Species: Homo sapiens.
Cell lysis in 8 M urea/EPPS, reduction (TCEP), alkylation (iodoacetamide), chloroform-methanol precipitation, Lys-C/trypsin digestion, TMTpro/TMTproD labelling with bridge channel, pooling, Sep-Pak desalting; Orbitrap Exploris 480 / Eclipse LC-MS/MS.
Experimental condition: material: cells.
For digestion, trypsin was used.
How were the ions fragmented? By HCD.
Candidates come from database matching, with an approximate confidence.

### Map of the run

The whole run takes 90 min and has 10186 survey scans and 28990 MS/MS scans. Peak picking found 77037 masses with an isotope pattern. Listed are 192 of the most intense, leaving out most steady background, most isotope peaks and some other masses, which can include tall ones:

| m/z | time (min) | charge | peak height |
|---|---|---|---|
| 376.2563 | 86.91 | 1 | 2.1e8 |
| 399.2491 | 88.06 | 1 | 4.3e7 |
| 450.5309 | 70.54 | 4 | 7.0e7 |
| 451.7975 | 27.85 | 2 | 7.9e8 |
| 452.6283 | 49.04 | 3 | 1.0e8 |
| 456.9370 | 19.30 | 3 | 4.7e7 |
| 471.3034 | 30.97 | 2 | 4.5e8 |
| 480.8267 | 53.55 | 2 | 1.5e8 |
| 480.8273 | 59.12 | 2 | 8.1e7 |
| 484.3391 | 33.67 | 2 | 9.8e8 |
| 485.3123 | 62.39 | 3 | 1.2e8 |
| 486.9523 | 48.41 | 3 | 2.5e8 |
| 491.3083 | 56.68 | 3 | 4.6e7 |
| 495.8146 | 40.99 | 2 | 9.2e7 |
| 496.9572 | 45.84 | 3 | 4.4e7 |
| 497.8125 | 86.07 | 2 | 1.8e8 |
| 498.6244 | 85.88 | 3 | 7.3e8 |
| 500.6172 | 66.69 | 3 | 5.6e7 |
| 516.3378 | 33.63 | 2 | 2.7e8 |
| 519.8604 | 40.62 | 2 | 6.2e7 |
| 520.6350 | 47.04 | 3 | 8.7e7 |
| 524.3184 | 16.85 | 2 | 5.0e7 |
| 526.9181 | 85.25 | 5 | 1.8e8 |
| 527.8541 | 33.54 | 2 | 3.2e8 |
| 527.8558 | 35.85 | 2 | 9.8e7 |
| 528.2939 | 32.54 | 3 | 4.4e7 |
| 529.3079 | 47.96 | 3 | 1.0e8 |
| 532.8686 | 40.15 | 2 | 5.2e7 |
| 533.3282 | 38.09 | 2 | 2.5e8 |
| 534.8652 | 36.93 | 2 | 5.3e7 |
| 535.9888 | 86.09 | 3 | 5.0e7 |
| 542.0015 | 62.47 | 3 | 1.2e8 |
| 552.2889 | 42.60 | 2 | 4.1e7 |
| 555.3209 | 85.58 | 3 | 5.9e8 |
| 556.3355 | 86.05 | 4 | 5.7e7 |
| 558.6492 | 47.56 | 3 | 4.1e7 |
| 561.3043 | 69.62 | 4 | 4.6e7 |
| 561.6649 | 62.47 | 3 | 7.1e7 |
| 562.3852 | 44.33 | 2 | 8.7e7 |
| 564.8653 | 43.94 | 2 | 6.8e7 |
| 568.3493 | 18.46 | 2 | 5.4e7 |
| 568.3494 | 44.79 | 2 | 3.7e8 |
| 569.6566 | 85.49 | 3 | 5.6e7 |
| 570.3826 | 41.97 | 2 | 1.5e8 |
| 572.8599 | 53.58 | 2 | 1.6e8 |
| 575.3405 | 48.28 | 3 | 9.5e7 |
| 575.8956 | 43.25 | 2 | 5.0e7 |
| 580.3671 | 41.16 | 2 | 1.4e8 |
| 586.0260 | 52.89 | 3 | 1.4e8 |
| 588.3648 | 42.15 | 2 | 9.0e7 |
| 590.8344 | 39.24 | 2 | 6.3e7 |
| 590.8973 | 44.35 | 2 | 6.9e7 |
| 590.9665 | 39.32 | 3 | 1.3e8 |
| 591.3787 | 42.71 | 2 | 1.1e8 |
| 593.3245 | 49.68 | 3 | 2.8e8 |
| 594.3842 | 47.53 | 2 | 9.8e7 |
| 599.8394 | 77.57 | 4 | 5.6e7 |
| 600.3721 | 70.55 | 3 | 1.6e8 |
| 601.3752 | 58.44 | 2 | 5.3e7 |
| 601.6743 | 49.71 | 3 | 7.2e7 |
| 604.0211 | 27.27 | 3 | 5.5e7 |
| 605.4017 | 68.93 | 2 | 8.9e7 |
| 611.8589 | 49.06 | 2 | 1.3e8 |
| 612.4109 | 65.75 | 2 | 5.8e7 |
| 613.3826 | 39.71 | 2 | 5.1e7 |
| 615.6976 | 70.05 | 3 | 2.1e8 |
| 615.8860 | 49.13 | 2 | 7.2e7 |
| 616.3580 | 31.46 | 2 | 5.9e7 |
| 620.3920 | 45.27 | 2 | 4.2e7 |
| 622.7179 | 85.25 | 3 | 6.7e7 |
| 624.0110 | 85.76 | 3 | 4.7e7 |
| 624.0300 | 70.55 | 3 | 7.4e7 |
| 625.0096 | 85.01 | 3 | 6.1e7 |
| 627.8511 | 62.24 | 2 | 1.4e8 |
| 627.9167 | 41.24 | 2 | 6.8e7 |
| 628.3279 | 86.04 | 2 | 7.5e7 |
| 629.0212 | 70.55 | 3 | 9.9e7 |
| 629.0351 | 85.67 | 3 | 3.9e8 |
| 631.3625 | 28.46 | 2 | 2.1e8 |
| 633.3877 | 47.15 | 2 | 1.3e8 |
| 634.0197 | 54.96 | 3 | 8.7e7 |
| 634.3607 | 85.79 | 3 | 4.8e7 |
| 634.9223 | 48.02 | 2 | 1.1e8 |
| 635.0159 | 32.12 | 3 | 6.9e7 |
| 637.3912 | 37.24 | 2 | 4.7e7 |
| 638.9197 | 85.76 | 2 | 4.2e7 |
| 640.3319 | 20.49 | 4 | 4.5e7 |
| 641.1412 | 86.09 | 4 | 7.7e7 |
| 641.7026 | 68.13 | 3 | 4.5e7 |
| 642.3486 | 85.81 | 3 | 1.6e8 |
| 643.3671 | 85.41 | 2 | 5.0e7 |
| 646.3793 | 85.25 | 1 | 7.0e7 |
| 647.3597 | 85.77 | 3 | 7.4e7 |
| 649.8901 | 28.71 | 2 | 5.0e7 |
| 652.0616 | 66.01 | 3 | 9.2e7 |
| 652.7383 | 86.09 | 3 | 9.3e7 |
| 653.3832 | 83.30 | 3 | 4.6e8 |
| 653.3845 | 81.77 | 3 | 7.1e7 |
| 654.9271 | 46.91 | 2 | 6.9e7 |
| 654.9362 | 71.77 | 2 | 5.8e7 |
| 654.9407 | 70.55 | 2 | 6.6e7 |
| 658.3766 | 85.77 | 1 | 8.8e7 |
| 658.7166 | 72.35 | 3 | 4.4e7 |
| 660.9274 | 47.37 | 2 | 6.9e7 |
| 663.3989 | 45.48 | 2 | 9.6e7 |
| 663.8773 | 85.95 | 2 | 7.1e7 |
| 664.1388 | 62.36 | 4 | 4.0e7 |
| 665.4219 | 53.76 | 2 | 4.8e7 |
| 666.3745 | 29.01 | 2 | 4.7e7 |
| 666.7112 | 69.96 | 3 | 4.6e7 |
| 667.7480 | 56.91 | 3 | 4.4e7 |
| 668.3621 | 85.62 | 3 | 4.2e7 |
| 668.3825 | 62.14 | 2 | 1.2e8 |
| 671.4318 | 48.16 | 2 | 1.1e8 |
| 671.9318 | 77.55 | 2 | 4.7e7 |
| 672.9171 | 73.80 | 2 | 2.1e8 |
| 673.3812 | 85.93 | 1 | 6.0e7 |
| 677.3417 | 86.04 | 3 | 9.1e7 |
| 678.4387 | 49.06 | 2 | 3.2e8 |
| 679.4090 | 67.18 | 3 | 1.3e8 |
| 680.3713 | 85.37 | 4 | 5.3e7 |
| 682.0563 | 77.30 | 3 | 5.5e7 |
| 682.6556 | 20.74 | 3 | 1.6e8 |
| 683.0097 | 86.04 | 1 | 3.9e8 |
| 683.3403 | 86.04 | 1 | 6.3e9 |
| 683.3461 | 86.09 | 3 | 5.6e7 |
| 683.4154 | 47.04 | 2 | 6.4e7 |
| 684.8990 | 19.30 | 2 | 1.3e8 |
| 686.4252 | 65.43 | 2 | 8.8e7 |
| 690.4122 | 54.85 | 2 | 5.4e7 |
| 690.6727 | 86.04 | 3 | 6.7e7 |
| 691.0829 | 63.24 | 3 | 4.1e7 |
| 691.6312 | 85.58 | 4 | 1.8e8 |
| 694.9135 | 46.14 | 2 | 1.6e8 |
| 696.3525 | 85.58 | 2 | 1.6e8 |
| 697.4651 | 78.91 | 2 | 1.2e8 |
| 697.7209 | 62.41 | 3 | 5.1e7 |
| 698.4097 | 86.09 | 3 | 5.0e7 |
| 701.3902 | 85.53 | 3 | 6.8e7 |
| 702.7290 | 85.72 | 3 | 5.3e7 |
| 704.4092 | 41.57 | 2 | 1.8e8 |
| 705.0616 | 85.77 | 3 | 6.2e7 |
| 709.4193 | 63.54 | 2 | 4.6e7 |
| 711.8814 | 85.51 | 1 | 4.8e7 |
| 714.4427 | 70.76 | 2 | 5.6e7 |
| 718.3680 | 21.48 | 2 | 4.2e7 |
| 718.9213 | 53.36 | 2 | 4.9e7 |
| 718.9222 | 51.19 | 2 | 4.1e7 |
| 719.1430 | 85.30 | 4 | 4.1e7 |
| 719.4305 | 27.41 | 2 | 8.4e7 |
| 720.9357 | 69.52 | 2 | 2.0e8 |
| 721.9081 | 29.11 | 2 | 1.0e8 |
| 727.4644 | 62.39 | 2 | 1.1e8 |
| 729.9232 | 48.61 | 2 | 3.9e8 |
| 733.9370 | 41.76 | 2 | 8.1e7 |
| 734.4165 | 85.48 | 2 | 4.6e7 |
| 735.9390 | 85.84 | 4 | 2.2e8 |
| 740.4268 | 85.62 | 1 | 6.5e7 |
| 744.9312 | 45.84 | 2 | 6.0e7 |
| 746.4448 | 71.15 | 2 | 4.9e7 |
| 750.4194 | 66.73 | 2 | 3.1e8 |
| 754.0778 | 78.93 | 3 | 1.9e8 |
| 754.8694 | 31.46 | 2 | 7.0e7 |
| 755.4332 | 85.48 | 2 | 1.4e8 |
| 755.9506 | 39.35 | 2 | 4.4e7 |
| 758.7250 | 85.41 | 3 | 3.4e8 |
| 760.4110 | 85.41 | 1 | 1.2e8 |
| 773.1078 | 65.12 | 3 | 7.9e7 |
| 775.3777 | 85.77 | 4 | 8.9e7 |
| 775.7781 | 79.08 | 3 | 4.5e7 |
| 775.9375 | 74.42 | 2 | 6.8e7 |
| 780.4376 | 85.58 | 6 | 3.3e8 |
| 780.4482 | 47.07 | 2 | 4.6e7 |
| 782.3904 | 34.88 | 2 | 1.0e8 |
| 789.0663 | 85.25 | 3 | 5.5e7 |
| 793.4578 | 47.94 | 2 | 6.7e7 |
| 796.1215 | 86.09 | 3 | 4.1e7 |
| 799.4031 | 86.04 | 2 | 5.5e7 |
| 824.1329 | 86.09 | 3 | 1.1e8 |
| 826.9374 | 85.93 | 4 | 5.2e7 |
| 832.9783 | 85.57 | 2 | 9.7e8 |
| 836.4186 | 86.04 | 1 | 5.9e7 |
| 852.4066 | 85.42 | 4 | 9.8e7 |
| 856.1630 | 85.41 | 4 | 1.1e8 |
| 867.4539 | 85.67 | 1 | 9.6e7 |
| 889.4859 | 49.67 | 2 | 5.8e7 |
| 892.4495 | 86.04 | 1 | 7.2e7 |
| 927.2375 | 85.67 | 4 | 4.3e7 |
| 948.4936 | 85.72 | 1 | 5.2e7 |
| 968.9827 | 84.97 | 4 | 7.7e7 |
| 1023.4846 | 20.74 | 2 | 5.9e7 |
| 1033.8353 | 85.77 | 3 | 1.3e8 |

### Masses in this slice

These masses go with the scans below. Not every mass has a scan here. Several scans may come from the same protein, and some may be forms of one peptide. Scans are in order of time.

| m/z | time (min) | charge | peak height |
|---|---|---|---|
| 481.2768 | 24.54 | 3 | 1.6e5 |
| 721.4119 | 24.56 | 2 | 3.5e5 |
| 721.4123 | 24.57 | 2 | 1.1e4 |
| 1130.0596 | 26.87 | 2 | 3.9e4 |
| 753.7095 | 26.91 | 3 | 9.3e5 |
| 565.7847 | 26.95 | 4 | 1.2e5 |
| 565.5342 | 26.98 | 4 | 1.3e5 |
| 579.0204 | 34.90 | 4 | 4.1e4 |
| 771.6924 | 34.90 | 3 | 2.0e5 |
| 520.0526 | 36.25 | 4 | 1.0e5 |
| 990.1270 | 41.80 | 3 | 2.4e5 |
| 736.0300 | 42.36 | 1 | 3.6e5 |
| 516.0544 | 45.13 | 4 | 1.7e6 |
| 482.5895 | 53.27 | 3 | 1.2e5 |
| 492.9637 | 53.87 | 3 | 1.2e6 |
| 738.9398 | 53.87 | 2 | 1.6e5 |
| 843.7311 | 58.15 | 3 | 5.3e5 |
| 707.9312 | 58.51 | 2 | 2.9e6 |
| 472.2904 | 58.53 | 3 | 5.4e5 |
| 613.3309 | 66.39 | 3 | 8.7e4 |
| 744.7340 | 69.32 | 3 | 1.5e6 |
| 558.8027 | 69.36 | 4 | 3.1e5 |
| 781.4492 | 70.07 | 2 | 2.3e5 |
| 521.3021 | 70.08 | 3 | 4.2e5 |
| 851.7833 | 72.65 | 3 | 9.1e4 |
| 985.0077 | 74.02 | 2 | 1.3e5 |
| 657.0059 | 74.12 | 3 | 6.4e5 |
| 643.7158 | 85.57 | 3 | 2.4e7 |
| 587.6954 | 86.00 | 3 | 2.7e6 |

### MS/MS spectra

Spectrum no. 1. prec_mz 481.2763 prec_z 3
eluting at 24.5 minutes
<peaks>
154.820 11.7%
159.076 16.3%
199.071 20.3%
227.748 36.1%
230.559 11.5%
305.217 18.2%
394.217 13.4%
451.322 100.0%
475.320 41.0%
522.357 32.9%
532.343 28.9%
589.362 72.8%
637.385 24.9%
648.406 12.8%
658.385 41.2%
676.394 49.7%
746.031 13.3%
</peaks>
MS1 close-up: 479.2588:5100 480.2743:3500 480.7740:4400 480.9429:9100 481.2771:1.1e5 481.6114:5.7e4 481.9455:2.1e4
Identified fragments:
- y1, 451.322
- y2, 522.357
- y3, 637.385
- b2, 475.320
- b3, 532.343
- b4, 589.362
- b5, 676.394
- b5-H2O, 658.385
- tag ion, 305.217
Proposed sequence: (+304.21)-LGGGSEDAK(+304.21)
ID confidence: confident, 99%
Lower-ranked matches: n/a
Protein: RAC-alpha serine/threonine-protein kinase (AKT1, P31749)

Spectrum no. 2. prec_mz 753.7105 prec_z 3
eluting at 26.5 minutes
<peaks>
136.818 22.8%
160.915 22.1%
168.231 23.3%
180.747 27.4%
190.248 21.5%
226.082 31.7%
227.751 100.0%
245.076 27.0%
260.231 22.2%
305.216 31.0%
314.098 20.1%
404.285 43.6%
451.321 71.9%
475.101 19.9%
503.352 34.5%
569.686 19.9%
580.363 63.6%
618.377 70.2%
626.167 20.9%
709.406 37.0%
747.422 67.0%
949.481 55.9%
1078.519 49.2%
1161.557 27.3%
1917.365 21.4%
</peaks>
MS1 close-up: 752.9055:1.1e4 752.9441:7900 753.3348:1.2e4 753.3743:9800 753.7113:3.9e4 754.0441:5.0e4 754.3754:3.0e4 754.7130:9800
Identified fragments:
- y1, 451.321
- y2, 580.363
- y3, 709.406
- b1, 404.285
- b2, 503.352
- b3, 618.377
- b4, 747.422
- b6, 949.481
- b7, 1078.519
- b8-H2O, 1161.557
- DE internal, 245.076
- tag ion, 305.216
Proposed sequence: (+304.21)-VVDESDETENQEEK(+304.21)
ID confidence: confident, 99%
Lower-ranked matches: n/a
Protein: WD repeat and HMG-box DNA-binding protein 1 (WDHD1, O75717)

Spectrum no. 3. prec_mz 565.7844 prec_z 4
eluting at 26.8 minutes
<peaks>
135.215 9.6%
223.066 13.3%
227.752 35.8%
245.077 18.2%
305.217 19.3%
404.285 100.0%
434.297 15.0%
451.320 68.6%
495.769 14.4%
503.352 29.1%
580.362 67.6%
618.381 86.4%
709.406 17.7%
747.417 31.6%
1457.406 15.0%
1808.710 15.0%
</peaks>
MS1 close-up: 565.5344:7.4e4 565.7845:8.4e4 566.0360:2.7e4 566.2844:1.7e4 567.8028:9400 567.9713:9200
Identified fragments:
- y1, 451.320
- y2, 580.362
- y3, 709.406
- b1, 404.285
- b2, 503.352
- b3, 618.381
- b4, 747.417
- y1-NH3, 434.297
- DE internal, 245.077
- tag ion, 305.217
Proposed sequence: (+304.21)-VVDESDETENQEEK(+304.21) selected as M+1
ID confidence: confident, 98%
Lower-ranked matches: n/a
Protein: WD repeat and HMG-box DNA-binding protein 1 (WDHD1, O75717)

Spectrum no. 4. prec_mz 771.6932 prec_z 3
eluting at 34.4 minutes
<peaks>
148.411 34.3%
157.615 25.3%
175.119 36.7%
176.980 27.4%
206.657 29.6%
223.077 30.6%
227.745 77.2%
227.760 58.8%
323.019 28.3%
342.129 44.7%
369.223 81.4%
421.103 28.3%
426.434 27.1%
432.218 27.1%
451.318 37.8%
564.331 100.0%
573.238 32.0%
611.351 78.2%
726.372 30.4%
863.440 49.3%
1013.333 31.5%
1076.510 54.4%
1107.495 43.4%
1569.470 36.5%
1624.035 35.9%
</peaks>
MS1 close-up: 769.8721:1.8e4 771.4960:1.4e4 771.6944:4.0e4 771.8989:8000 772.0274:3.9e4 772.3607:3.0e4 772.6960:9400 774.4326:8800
Identified fragments:
- y1, 175.119
- y3, 369.223
- y5, 611.351
- y6, 726.372
- y7, 863.440
- y7²⁺, 432.218
- b3, 564.331
- b8, 1107.495
- PED internal, 342.129
Proposed sequence: (+304.21)-TASPEDSDMPDHDLEPPR
ID confidence: probable, 90%
Lower-ranked matches: n/a
Protein: E3 ubiquitin-protein ligase UBR5 (UBR5, O95071)

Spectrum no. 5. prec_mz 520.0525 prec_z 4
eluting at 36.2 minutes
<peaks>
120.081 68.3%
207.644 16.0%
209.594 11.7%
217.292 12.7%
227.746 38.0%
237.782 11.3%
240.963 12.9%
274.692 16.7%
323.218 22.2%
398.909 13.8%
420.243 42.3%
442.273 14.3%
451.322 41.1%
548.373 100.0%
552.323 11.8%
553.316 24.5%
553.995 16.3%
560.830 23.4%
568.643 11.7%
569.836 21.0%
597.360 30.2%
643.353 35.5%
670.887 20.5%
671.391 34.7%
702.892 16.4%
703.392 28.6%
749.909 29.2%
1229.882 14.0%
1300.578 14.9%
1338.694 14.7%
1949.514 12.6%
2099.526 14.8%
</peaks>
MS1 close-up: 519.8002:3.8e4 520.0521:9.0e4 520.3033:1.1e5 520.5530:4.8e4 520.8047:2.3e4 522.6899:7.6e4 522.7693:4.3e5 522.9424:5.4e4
Identified fragments:
- y1, 451.322
- y2, 548.373
- y2²⁺, 274.692
- y3²⁺, 323.218
- b1, 442.273
- b3, 671.391
- b7²⁺, 569.836
- b8²⁺, 643.353
- b7-H2O²⁺, 560.830
- immonium F, 120.081
Proposed sequence: (+304.21)-HTQIRPTM(+15.99)FPPK(+304.21)
ID confidence: confident, 99%
Lower-ranked matches: n/a
Protein: RNA cytosine C(5)-methyltransferase NSUN2 (NSUN2, Q08J23)

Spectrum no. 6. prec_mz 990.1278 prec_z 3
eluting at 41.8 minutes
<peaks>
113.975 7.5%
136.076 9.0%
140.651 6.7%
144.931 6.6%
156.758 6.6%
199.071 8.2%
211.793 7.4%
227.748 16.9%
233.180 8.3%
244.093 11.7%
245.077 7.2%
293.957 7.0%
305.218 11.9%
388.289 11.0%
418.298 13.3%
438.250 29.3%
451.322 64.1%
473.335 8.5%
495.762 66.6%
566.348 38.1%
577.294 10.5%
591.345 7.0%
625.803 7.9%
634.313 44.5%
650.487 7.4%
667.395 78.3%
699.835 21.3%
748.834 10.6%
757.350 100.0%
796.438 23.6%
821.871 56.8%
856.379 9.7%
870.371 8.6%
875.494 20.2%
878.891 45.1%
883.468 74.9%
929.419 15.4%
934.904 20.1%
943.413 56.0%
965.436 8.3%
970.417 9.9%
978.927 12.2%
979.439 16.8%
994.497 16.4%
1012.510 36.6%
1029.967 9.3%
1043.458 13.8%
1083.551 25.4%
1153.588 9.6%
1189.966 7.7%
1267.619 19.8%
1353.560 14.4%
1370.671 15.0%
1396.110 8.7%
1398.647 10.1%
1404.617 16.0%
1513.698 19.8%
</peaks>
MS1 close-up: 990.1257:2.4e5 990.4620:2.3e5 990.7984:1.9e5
Identified fragments:
- y1, 451.322
- y2, 566.348
- y3, 667.395
- y4, 796.438
- y5, 883.468
- y6, 1012.510
- y7, 1083.551
- b1, 418.298
- b5, 875.494
- b5²⁺, 438.250
- b6²⁺, 495.762
- b7, 1153.588
- b7²⁺, 577.294
- b8, 1267.619
- b8²⁺, 634.313
- b9²⁺, 699.835
- b10, 1513.698
- b10²⁺, 757.350
- b11²⁺, 821.871
- b12²⁺, 878.891
- b13²⁺, 943.413
- b14²⁺, 978.927
- b15²⁺, 1043.458
- y6-H2O, 994.497
- b8-NH3²⁺, 625.803
- b10-NH3²⁺, 748.834
- b12-NH3²⁺, 870.371
- b13-NH3²⁺, 934.904
- b14-NH3²⁺, 970.417
- EN internal, 244.093
- ED internal, 245.077
- immonium Y, 136.076
Proposed sequence: (+304.21)-LRGEDDYNMDENEAESETDK(+304.21)
ID confidence: confident, 99%
Lower-ranked matches: n/a
Protein: Golgi membrane protein 1 (GOLM1, Q8NBJ4)

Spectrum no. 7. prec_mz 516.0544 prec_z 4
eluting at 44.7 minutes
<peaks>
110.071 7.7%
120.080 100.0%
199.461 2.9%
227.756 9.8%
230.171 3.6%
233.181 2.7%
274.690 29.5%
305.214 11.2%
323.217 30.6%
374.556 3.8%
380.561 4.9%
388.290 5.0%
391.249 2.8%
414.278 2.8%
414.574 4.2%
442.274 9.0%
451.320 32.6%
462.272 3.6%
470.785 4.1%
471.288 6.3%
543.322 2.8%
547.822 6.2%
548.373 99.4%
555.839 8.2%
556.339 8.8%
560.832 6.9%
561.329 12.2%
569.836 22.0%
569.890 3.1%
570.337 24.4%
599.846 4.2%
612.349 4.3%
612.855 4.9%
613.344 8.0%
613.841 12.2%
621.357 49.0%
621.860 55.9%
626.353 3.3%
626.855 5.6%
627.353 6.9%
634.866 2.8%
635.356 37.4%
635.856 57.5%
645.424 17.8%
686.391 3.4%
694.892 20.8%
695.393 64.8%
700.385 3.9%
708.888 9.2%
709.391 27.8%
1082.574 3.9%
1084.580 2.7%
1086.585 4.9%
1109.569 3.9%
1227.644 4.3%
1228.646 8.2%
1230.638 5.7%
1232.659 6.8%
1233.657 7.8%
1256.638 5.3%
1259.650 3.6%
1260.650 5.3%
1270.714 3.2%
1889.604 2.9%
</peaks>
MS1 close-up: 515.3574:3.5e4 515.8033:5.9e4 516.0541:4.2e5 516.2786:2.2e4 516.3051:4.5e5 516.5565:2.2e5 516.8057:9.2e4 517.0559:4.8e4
Against scan 5, this peptide measures about 15.99 Da lighter. Recurring here: scan 5's b1, b7²⁺, y1, y2, y2²⁺ and y3²⁺. Moved by the same mass, divided by the ion's charge: that scan's b8²⁺ to 635.356.
Identified fragments:
- y1, 451.320
- y2, 548.373
- y2²⁺, 274.690
- y3, 645.424
- y3²⁺, 323.217
- y5²⁺, 462.272
- b1, 442.274
- b2, 543.322
- b5²⁺, 470.785
- b7²⁺, 569.836
- b8²⁺, 635.356
- b9²⁺, 708.888
- b7-H2O²⁺, 560.832
- b8-H2O²⁺, 626.353
- a1, 414.278
- immonium H, 110.071
- immonium F, 120.080
- tag ion, 305.214
- b7²⁺ iso1, 570.337
- b8²⁺ iso1, 635.856
Proposed sequence: (+304.21)-HTQIRPTMFPPK(+304.21)
ID confidence: confident, 99%
Lower-ranked matches: n/a
Protein: RNA cytosine C(5)-methyltransferase NSUN2 (NSUN2, Q08J23)

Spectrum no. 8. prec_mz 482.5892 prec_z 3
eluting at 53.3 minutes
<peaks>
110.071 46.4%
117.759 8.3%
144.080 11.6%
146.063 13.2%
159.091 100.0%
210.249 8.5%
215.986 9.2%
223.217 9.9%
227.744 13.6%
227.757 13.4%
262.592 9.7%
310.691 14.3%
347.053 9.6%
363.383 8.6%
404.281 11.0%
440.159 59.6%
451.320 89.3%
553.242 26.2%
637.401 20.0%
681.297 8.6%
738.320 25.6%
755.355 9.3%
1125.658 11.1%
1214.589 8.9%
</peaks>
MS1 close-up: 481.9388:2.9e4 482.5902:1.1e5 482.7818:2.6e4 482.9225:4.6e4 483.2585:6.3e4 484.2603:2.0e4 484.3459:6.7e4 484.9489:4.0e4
Identified fragments:
- y1, 451.320
- y2, 637.401
- b3, 440.159
- b4, 553.242
- b5, 681.297
- b6, 738.320
- y2-NH3²⁺, 310.691
- a1, 146.063
- immonium H, 110.071
- immonium W, 159.091
Proposed sequence: (+42.01)-MEHIQGAWK(+304.21)
ID confidence: confident, 99%
Lower-ranked matches: n/a
Protein: RAF proto-oncogene serine/threonine-protein kinase (RAF1, P04049)

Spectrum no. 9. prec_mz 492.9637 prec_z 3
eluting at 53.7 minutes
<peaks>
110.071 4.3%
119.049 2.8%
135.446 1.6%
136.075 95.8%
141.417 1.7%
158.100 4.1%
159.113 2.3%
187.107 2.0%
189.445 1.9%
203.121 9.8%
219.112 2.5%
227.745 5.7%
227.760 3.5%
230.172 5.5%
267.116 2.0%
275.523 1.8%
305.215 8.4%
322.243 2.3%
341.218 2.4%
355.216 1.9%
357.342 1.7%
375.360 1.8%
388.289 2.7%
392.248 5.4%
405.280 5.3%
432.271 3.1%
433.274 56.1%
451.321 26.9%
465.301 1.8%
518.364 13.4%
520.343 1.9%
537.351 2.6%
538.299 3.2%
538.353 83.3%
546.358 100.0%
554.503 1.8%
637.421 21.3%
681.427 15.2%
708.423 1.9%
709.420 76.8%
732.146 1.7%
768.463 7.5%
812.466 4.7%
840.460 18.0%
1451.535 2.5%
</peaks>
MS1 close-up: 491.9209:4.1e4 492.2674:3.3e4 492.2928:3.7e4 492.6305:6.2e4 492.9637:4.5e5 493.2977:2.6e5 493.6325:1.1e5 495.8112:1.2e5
Identified fragments:
- y1, 451.321
- y2, 538.353
- y3, 637.421
- y4, 768.463
- b1, 433.274
- b2, 546.358
- b3, 709.420
- b4, 840.460
- y2-H2O, 520.343
- a1, 405.280
- a2, 518.364
- a3, 681.427
- a4, 812.466
- VS-CO internal, 159.113
- VS internal, 187.107
- immonium Y, 136.075
- tag ion, 305.215
Proposed sequence: (+304.21)-QLYMVSK(+304.21)
ID confidence: confident, 99%
Lower-ranked matches: n/a
Protein: RNA cytosine C(5)-methyltransferase NSUN2 (NSUN2, Q08J23)

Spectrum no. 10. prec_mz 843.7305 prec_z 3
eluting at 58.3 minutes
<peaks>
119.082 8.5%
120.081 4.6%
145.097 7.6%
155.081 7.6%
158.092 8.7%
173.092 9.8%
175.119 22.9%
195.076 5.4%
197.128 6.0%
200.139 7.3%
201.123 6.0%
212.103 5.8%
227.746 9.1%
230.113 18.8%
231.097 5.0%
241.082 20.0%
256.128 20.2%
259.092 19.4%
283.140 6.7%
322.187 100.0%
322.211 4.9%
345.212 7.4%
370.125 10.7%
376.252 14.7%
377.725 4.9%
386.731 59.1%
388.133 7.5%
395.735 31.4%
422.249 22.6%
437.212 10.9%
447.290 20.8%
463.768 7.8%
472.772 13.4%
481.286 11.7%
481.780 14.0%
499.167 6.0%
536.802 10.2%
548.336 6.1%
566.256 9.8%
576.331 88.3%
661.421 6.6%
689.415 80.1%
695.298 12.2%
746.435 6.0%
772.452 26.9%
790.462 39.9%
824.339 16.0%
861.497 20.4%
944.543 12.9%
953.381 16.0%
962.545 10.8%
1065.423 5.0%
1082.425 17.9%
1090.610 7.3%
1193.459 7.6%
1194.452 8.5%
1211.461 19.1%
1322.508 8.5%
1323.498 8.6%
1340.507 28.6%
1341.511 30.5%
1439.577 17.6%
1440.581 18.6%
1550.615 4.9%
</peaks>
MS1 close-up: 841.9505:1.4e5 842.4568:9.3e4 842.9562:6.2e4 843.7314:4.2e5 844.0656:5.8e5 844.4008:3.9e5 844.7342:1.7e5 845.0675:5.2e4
Identified fragments:
- y1, 175.119
- y2, 322.187
- y3, 437.212
- y4, 566.256
- y5, 695.298
- y6, 824.339
- y7, 953.381
- y8, 1082.425
- y9, 1211.461
- y10, 1340.507
- y11, 1439.577
- b1, 376.252
- b2, 447.290
- b3, 576.331
- b4, 689.415
- b5, 790.462
- b6, 861.497
- b7, 962.545
- b8, 1090.610
- y1-NH3, 158.092
- y9-H2O, 1193.459
- y9-NH3, 1194.452
- y10-H2O, 1322.508
- y12-NH3, 1550.615
- b5-H2O, 772.452
- b7-H2O, 944.543
- a3, 548.336
- a4, 661.421
- TA-CO internal, 145.097
- TA-H2O internal, 155.081
- TA internal, 173.092
- TQ-H2O internal, 212.103
- TQ internal, 230.113
- EE-CO internal, 231.097
- EE-H2O internal, 241.082
- EE internal, 259.092
- EEE-H2O internal, 370.125
- EEE internal, 388.133
- immonium F, 120.081
- y10 iso1, 1341.511
- y11 iso1, 1440.581
Proposed sequence: (+304.21)-AAELTATQVEEEEEEEDFR
ID confidence: confident, 99%
Lower-ranked matches: n/a
Protein: WD repeat and HMG-box DNA-binding protein 1 (WDHD1, O75717)

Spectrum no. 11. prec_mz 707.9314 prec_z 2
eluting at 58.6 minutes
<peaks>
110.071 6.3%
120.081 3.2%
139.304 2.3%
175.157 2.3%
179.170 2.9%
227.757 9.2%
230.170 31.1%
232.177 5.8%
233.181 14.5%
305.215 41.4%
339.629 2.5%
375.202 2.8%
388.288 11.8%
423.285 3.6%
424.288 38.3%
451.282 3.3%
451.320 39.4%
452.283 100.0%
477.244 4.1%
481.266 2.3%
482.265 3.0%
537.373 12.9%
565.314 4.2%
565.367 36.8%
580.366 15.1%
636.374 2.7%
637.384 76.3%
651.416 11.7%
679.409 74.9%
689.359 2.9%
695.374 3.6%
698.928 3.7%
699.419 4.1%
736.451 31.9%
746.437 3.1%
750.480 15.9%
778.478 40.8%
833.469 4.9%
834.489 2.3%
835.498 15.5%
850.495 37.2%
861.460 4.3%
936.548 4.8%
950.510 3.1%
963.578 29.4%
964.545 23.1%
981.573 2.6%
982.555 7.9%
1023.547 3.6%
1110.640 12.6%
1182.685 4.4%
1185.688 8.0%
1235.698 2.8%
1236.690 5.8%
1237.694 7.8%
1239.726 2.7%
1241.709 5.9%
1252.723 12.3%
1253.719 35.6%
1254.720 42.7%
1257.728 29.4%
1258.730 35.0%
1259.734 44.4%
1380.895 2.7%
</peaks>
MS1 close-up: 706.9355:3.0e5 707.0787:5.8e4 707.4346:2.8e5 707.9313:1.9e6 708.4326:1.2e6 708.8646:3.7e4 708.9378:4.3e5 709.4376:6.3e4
Identified fragments:
- y1, 451.320
- y2, 580.366
- y3, 637.384
- y4, 736.451
- y5, 850.495
- y6, 963.578
- b1, 452.283
- b2, 565.367
- b3, 679.409
- b4, 778.478
- b5, 835.498
- b6, 964.545
- y5-NH3, 833.469
- a1, 424.288
- a2, 537.373
- a3, 651.416
- a4, 750.480
- a6, 936.548
- p-H2O²⁺, 698.928
- p-NH3²⁺, 699.419
- immonium F, 120.081
- tag ion, 305.215
Proposed sequence: (+304.21)-FINVGEK(+304.21)
ID confidence: confident, 99%
Lower-ranked matches: n/a
Protein: WD repeat and HMG-box DNA-binding protein 1 (WDHD1, O75717) (or a close relative)

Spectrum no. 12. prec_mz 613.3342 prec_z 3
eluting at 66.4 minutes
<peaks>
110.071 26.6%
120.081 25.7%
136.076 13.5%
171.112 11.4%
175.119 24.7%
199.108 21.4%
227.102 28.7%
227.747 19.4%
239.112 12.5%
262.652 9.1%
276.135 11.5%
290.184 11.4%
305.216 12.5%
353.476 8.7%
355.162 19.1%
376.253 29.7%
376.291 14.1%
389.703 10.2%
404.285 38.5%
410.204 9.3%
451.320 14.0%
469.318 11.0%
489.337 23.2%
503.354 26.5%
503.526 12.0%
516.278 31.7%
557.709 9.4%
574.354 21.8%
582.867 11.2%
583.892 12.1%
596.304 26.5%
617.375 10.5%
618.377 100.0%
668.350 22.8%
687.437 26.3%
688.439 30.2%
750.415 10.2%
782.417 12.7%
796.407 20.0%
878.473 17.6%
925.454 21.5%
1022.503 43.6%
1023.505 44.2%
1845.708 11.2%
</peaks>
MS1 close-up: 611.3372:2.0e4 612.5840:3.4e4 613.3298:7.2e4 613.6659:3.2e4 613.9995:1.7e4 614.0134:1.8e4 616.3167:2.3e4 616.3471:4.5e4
Identified fragments:
- y1, 175.119
- y5, 668.350
- y6, 796.407
- y7, 925.454
- y8, 1022.503
- b1, 404.285
- b2, 503.354
- b3, 618.377
- a1, 376.291
- PEQ internal, 355.162
- immonium F, 120.081
- tag ion, 305.216
- y8 iso1, 1023.505
Proposed sequence: (+304.21)-VVDPTPEQFQAFR
ID confidence: probable, 90%
Lower-ranked matches: n/a
Protein: RAF proto-oncogene serine/threonine-protein kinase (RAF1, P04049)

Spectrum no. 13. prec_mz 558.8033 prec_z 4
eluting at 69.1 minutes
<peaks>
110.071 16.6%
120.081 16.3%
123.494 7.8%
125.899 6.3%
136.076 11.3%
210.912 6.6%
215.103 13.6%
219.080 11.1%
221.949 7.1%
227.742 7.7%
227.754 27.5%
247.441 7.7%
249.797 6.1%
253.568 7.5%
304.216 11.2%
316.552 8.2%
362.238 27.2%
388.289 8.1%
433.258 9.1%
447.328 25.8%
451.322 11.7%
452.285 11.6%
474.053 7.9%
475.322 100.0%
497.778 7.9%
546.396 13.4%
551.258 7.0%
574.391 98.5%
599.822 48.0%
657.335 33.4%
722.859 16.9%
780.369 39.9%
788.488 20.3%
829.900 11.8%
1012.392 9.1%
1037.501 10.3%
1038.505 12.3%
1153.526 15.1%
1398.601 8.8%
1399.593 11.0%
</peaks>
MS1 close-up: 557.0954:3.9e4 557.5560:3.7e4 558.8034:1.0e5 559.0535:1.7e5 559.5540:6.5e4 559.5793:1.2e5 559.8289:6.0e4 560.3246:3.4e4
Identified fragments:
- y1, 451.322
- y2²⁺, 304.216
- y4²⁺, 433.258
- y5²⁺, 497.778
- y7²⁺, 599.822
- y8²⁺, 657.335
- y9²⁺, 722.859
- y10²⁺, 780.369
- y11²⁺, 829.900
- b1, 362.238
- b2, 475.322
- b3, 574.391
- b5, 788.488
- a2, 447.328
- a3, 546.396
- VD internal, 215.103
- immonium F, 120.081
Proposed sequence: (+304.21)-GLVVDMDGFEEERK(+304.21)
ID confidence: confident, 99%
Lower-ranked matches: n/a
Protein: Alanine--tRNA ligase, cytoplasmic (AARS1, P49588)

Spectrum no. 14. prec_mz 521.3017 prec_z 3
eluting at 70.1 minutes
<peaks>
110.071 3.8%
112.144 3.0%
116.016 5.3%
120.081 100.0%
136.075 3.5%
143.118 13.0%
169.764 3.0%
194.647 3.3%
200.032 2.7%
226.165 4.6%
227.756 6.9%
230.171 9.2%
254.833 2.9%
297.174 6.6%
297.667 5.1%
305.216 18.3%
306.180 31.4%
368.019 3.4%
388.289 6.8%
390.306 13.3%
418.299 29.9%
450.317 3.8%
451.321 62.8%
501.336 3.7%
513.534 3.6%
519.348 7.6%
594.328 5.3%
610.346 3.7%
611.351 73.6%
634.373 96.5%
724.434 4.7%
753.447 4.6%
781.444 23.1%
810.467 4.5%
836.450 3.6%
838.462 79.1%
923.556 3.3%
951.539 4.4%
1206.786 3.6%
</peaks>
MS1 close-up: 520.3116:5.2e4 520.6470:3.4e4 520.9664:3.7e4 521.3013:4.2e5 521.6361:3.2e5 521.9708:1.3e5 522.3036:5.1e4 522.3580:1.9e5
Identified fragments:
- y1, 451.321
- y1²⁺, 226.165
- y2, 611.351
- y2²⁺, 306.180
- y3, 724.434
- b1, 418.299
- b2, 519.348
- b3, 634.373
- b4, 781.444
- b5, 838.462
- b6, 951.539
- y2-NH3, 594.328
- y2-NH3²⁺, 297.667
- b2-H2O, 501.336
- a1, 390.306
- a4, 753.447
- a5, 810.467
- a6, 923.556
- immonium F, 120.081
- tag ion, 305.216
Proposed sequence: (+304.21)-ITDFGLC(+57.02)K(+304.21)
ID confidence: probable, 90%
Lower-ranked matches: (+304.21)-LTDFGLC(+57.02)K(+304.21) [unlikely, 5%]
The sequence fits with Ile and with Leu.
Protein: RAC-alpha serine/threonine-protein kinase (AKT1, P31749) (or a close relative)

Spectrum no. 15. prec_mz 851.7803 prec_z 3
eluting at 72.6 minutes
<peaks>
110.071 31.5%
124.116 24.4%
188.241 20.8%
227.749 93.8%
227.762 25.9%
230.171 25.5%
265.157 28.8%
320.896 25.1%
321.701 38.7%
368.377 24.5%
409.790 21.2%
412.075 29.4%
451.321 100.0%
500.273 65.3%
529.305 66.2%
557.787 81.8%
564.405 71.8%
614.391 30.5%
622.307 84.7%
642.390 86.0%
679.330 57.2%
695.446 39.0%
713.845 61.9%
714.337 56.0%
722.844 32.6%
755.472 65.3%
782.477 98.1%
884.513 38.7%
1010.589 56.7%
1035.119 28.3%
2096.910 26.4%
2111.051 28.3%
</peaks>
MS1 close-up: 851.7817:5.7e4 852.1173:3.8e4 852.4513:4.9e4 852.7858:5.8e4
Identified fragments:
- y1, 451.321
- y2, 564.405
- y3, 695.446
- y4, 782.477
- y6, 1010.589
- b2, 529.305
- b2²⁺, 265.157
- b3, 642.390
- b3²⁺, 321.701
- b4, 755.472
- b5, 884.513
- b6²⁺, 500.273
- b7²⁺, 557.787
- b8²⁺, 622.307
- b9²⁺, 679.330
- b10²⁺, 722.844
- b10-H2O²⁺, 713.845
- b10-NH3²⁺, 714.337
- a3, 614.391
- immonium H, 110.071
Proposed sequence: (+304.21)-SHILEDDENSVDISMLK(+304.21)
ID confidence: confident, 99%
Lower-ranked matches: n/a
Protein: WD repeat and HMG-box DNA-binding protein 1 (WDHD1, O75717)

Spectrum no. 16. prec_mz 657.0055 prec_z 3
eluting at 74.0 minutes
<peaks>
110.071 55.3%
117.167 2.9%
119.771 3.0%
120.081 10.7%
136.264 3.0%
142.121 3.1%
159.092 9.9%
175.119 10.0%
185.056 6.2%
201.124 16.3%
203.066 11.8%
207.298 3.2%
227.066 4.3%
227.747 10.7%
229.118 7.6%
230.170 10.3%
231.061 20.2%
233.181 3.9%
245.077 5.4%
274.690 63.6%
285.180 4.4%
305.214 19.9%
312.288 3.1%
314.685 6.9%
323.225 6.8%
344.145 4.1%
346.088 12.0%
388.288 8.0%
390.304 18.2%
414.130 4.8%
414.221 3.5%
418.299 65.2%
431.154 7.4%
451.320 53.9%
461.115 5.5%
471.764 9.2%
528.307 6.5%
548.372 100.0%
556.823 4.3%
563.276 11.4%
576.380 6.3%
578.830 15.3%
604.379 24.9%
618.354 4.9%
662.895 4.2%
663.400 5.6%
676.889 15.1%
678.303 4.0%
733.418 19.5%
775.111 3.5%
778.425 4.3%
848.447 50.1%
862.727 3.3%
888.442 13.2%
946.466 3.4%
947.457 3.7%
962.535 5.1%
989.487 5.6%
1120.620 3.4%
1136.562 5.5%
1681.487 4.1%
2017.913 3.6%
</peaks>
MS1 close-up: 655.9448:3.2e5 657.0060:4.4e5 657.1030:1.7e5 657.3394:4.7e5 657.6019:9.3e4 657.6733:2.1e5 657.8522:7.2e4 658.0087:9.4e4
Identified fragments:
- y1, 451.320
- y2, 548.372
- y2²⁺, 274.690
- y3, 663.400
- y4, 778.425
- b1, 418.299
- b2, 604.379
- b3, 733.418
- b4, 848.447
- a1, 390.304
- a2, 576.380
- DL-CO internal, 201.124
- DD-CO internal, 203.066
- ED-H2O internal, 227.066
- DL internal, 229.118
- DD internal, 231.061
- ED internal, 245.077
- DLD internal, 344.145
- DDD internal, 346.088
- WED internal, 431.154
- DDDD internal, 461.115
- immonium W, 159.092
- tag ion, 305.214
Proposed sequence: (+304.21)-IWEDLDDDDPK(+304.21)
ID confidence: confident, 99%
Lower-ranked matches: n/a
Protein: WD repeat and HMG-box DNA-binding protein 1 (WDHD1, O75717)

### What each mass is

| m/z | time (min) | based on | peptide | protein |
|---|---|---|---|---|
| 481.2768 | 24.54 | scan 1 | (+304.21)-LGGGSEDAK(+304.21) | AKT1 |
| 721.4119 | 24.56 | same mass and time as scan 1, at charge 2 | (+304.21)-LGGGSEDAK(+304.21) | AKT1 |
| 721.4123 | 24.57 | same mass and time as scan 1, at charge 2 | (+304.21)-LGGGSEDAK(+304.21) | AKT1 |
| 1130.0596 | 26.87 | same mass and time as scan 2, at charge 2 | (+304.21)-VVDESDETENQEEK(+304.21) | WDHD1 |
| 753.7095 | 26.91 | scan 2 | (+304.21)-VVDESDETENQEEK(+304.21) | WDHD1 |
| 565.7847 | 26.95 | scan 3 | (+304.21)-VVDESDETENQEEK(+304.21) selected as M+1 | WDHD1 |
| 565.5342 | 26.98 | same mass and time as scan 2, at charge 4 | (+304.21)-VVDESDETENQEEK(+304.21) | WDHD1 |
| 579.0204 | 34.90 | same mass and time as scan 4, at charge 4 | (+304.21)-TASPEDSDMPDHDLEPPR | UBR5 |
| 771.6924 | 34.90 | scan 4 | (+304.21)-TASPEDSDMPDHDLEPPR | UBR5 |
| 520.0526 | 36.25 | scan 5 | (+304.21)-HTQIRPTM(+15.99)FPPK(+304.21) | NSUN2 |
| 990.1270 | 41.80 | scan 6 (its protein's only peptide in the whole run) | (+304.21)-LRGEDDYNMDENEAESETDK(+304.21) | GOLM1 (rests on one peptide) |
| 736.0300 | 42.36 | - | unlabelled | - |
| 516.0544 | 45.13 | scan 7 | (+304.21)-HTQIRPTMFPPK(+304.21) | NSUN2 |
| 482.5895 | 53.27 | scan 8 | (+42.01)-MEHIQGAWK(+304.21) | RAF1 |
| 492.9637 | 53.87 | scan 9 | (+304.21)-QLYMVSK(+304.21) | NSUN2 |
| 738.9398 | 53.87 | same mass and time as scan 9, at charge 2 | (+304.21)-QLYMVSK(+304.21) | NSUN2 |
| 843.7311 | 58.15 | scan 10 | (+304.21)-AAELTATQVEEEEEEEDFR | WDHD1 |
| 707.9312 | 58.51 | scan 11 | (+304.21)-FINVGEK(+304.21) | WDHD1 (or a close relative) |
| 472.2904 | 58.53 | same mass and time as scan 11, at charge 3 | (+304.21)-FINVGEK(+304.21) | WDHD1 (or a close relative) |
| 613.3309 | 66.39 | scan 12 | (+304.21)-VVDPTPEQFQAFR | RAF1 |
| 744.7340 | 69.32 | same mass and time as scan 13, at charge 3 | (+304.21)-GLVVDMDGFEEERK(+304.21) | AARS1 |
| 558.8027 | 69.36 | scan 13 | (+304.21)-GLVVDMDGFEEERK(+304.21) | AARS1 |
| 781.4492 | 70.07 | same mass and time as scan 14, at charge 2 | (+304.21)-ITDFGLC(+57.02)K(+304.21) | AKT1 (or a close relative) |
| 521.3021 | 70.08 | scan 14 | (+304.21)-ITDFGLC(+57.02)K(+304.21) | AKT1 (or a close relative) |
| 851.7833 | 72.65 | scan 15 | (+304.21)-SHILEDDENSVDISMLK(+304.21) | WDHD1 |
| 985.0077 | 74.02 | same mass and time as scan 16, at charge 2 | (+304.21)-IWEDLDDDDPK(+304.21) | WDHD1 |
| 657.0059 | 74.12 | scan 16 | (+304.21)-IWEDLDDDDPK(+304.21) | WDHD1 |
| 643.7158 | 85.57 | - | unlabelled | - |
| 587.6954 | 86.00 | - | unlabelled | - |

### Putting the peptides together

- Scans 1 and 14: 2 peptides of RAC-alpha serine/threonine-protein kinase (AKT1, P31749). These scans cover residues 290-297 and 392-400 of its 480 residues. 1 of the peptides could also come from a close relative.
- Scans 2, 3, 10, 11, 15 and 16: 5 peptides of WD repeat and HMG-box DNA-binding protein 1 (WDHD1, O75717). These scans cover residues 39-56, 374-390, 820-838 and 1086-1099 of its 1129 residues. 1 of the peptides could also come from a close relative.
- Scans 5, 7 and 9: 2 peptides of RNA cytosine C(5)-methyltransferase NSUN2 (NSUN2, Q08J23). These scans cover residues 385-396 and 559-565 of its 767 residues.
- Scans 8 and 12: 2 peptides of RAF proto-oncogene serine/threonine-protein kinase (RAF1, P04049). These scans cover residues 1-9 and 379-391 of its 648 residues.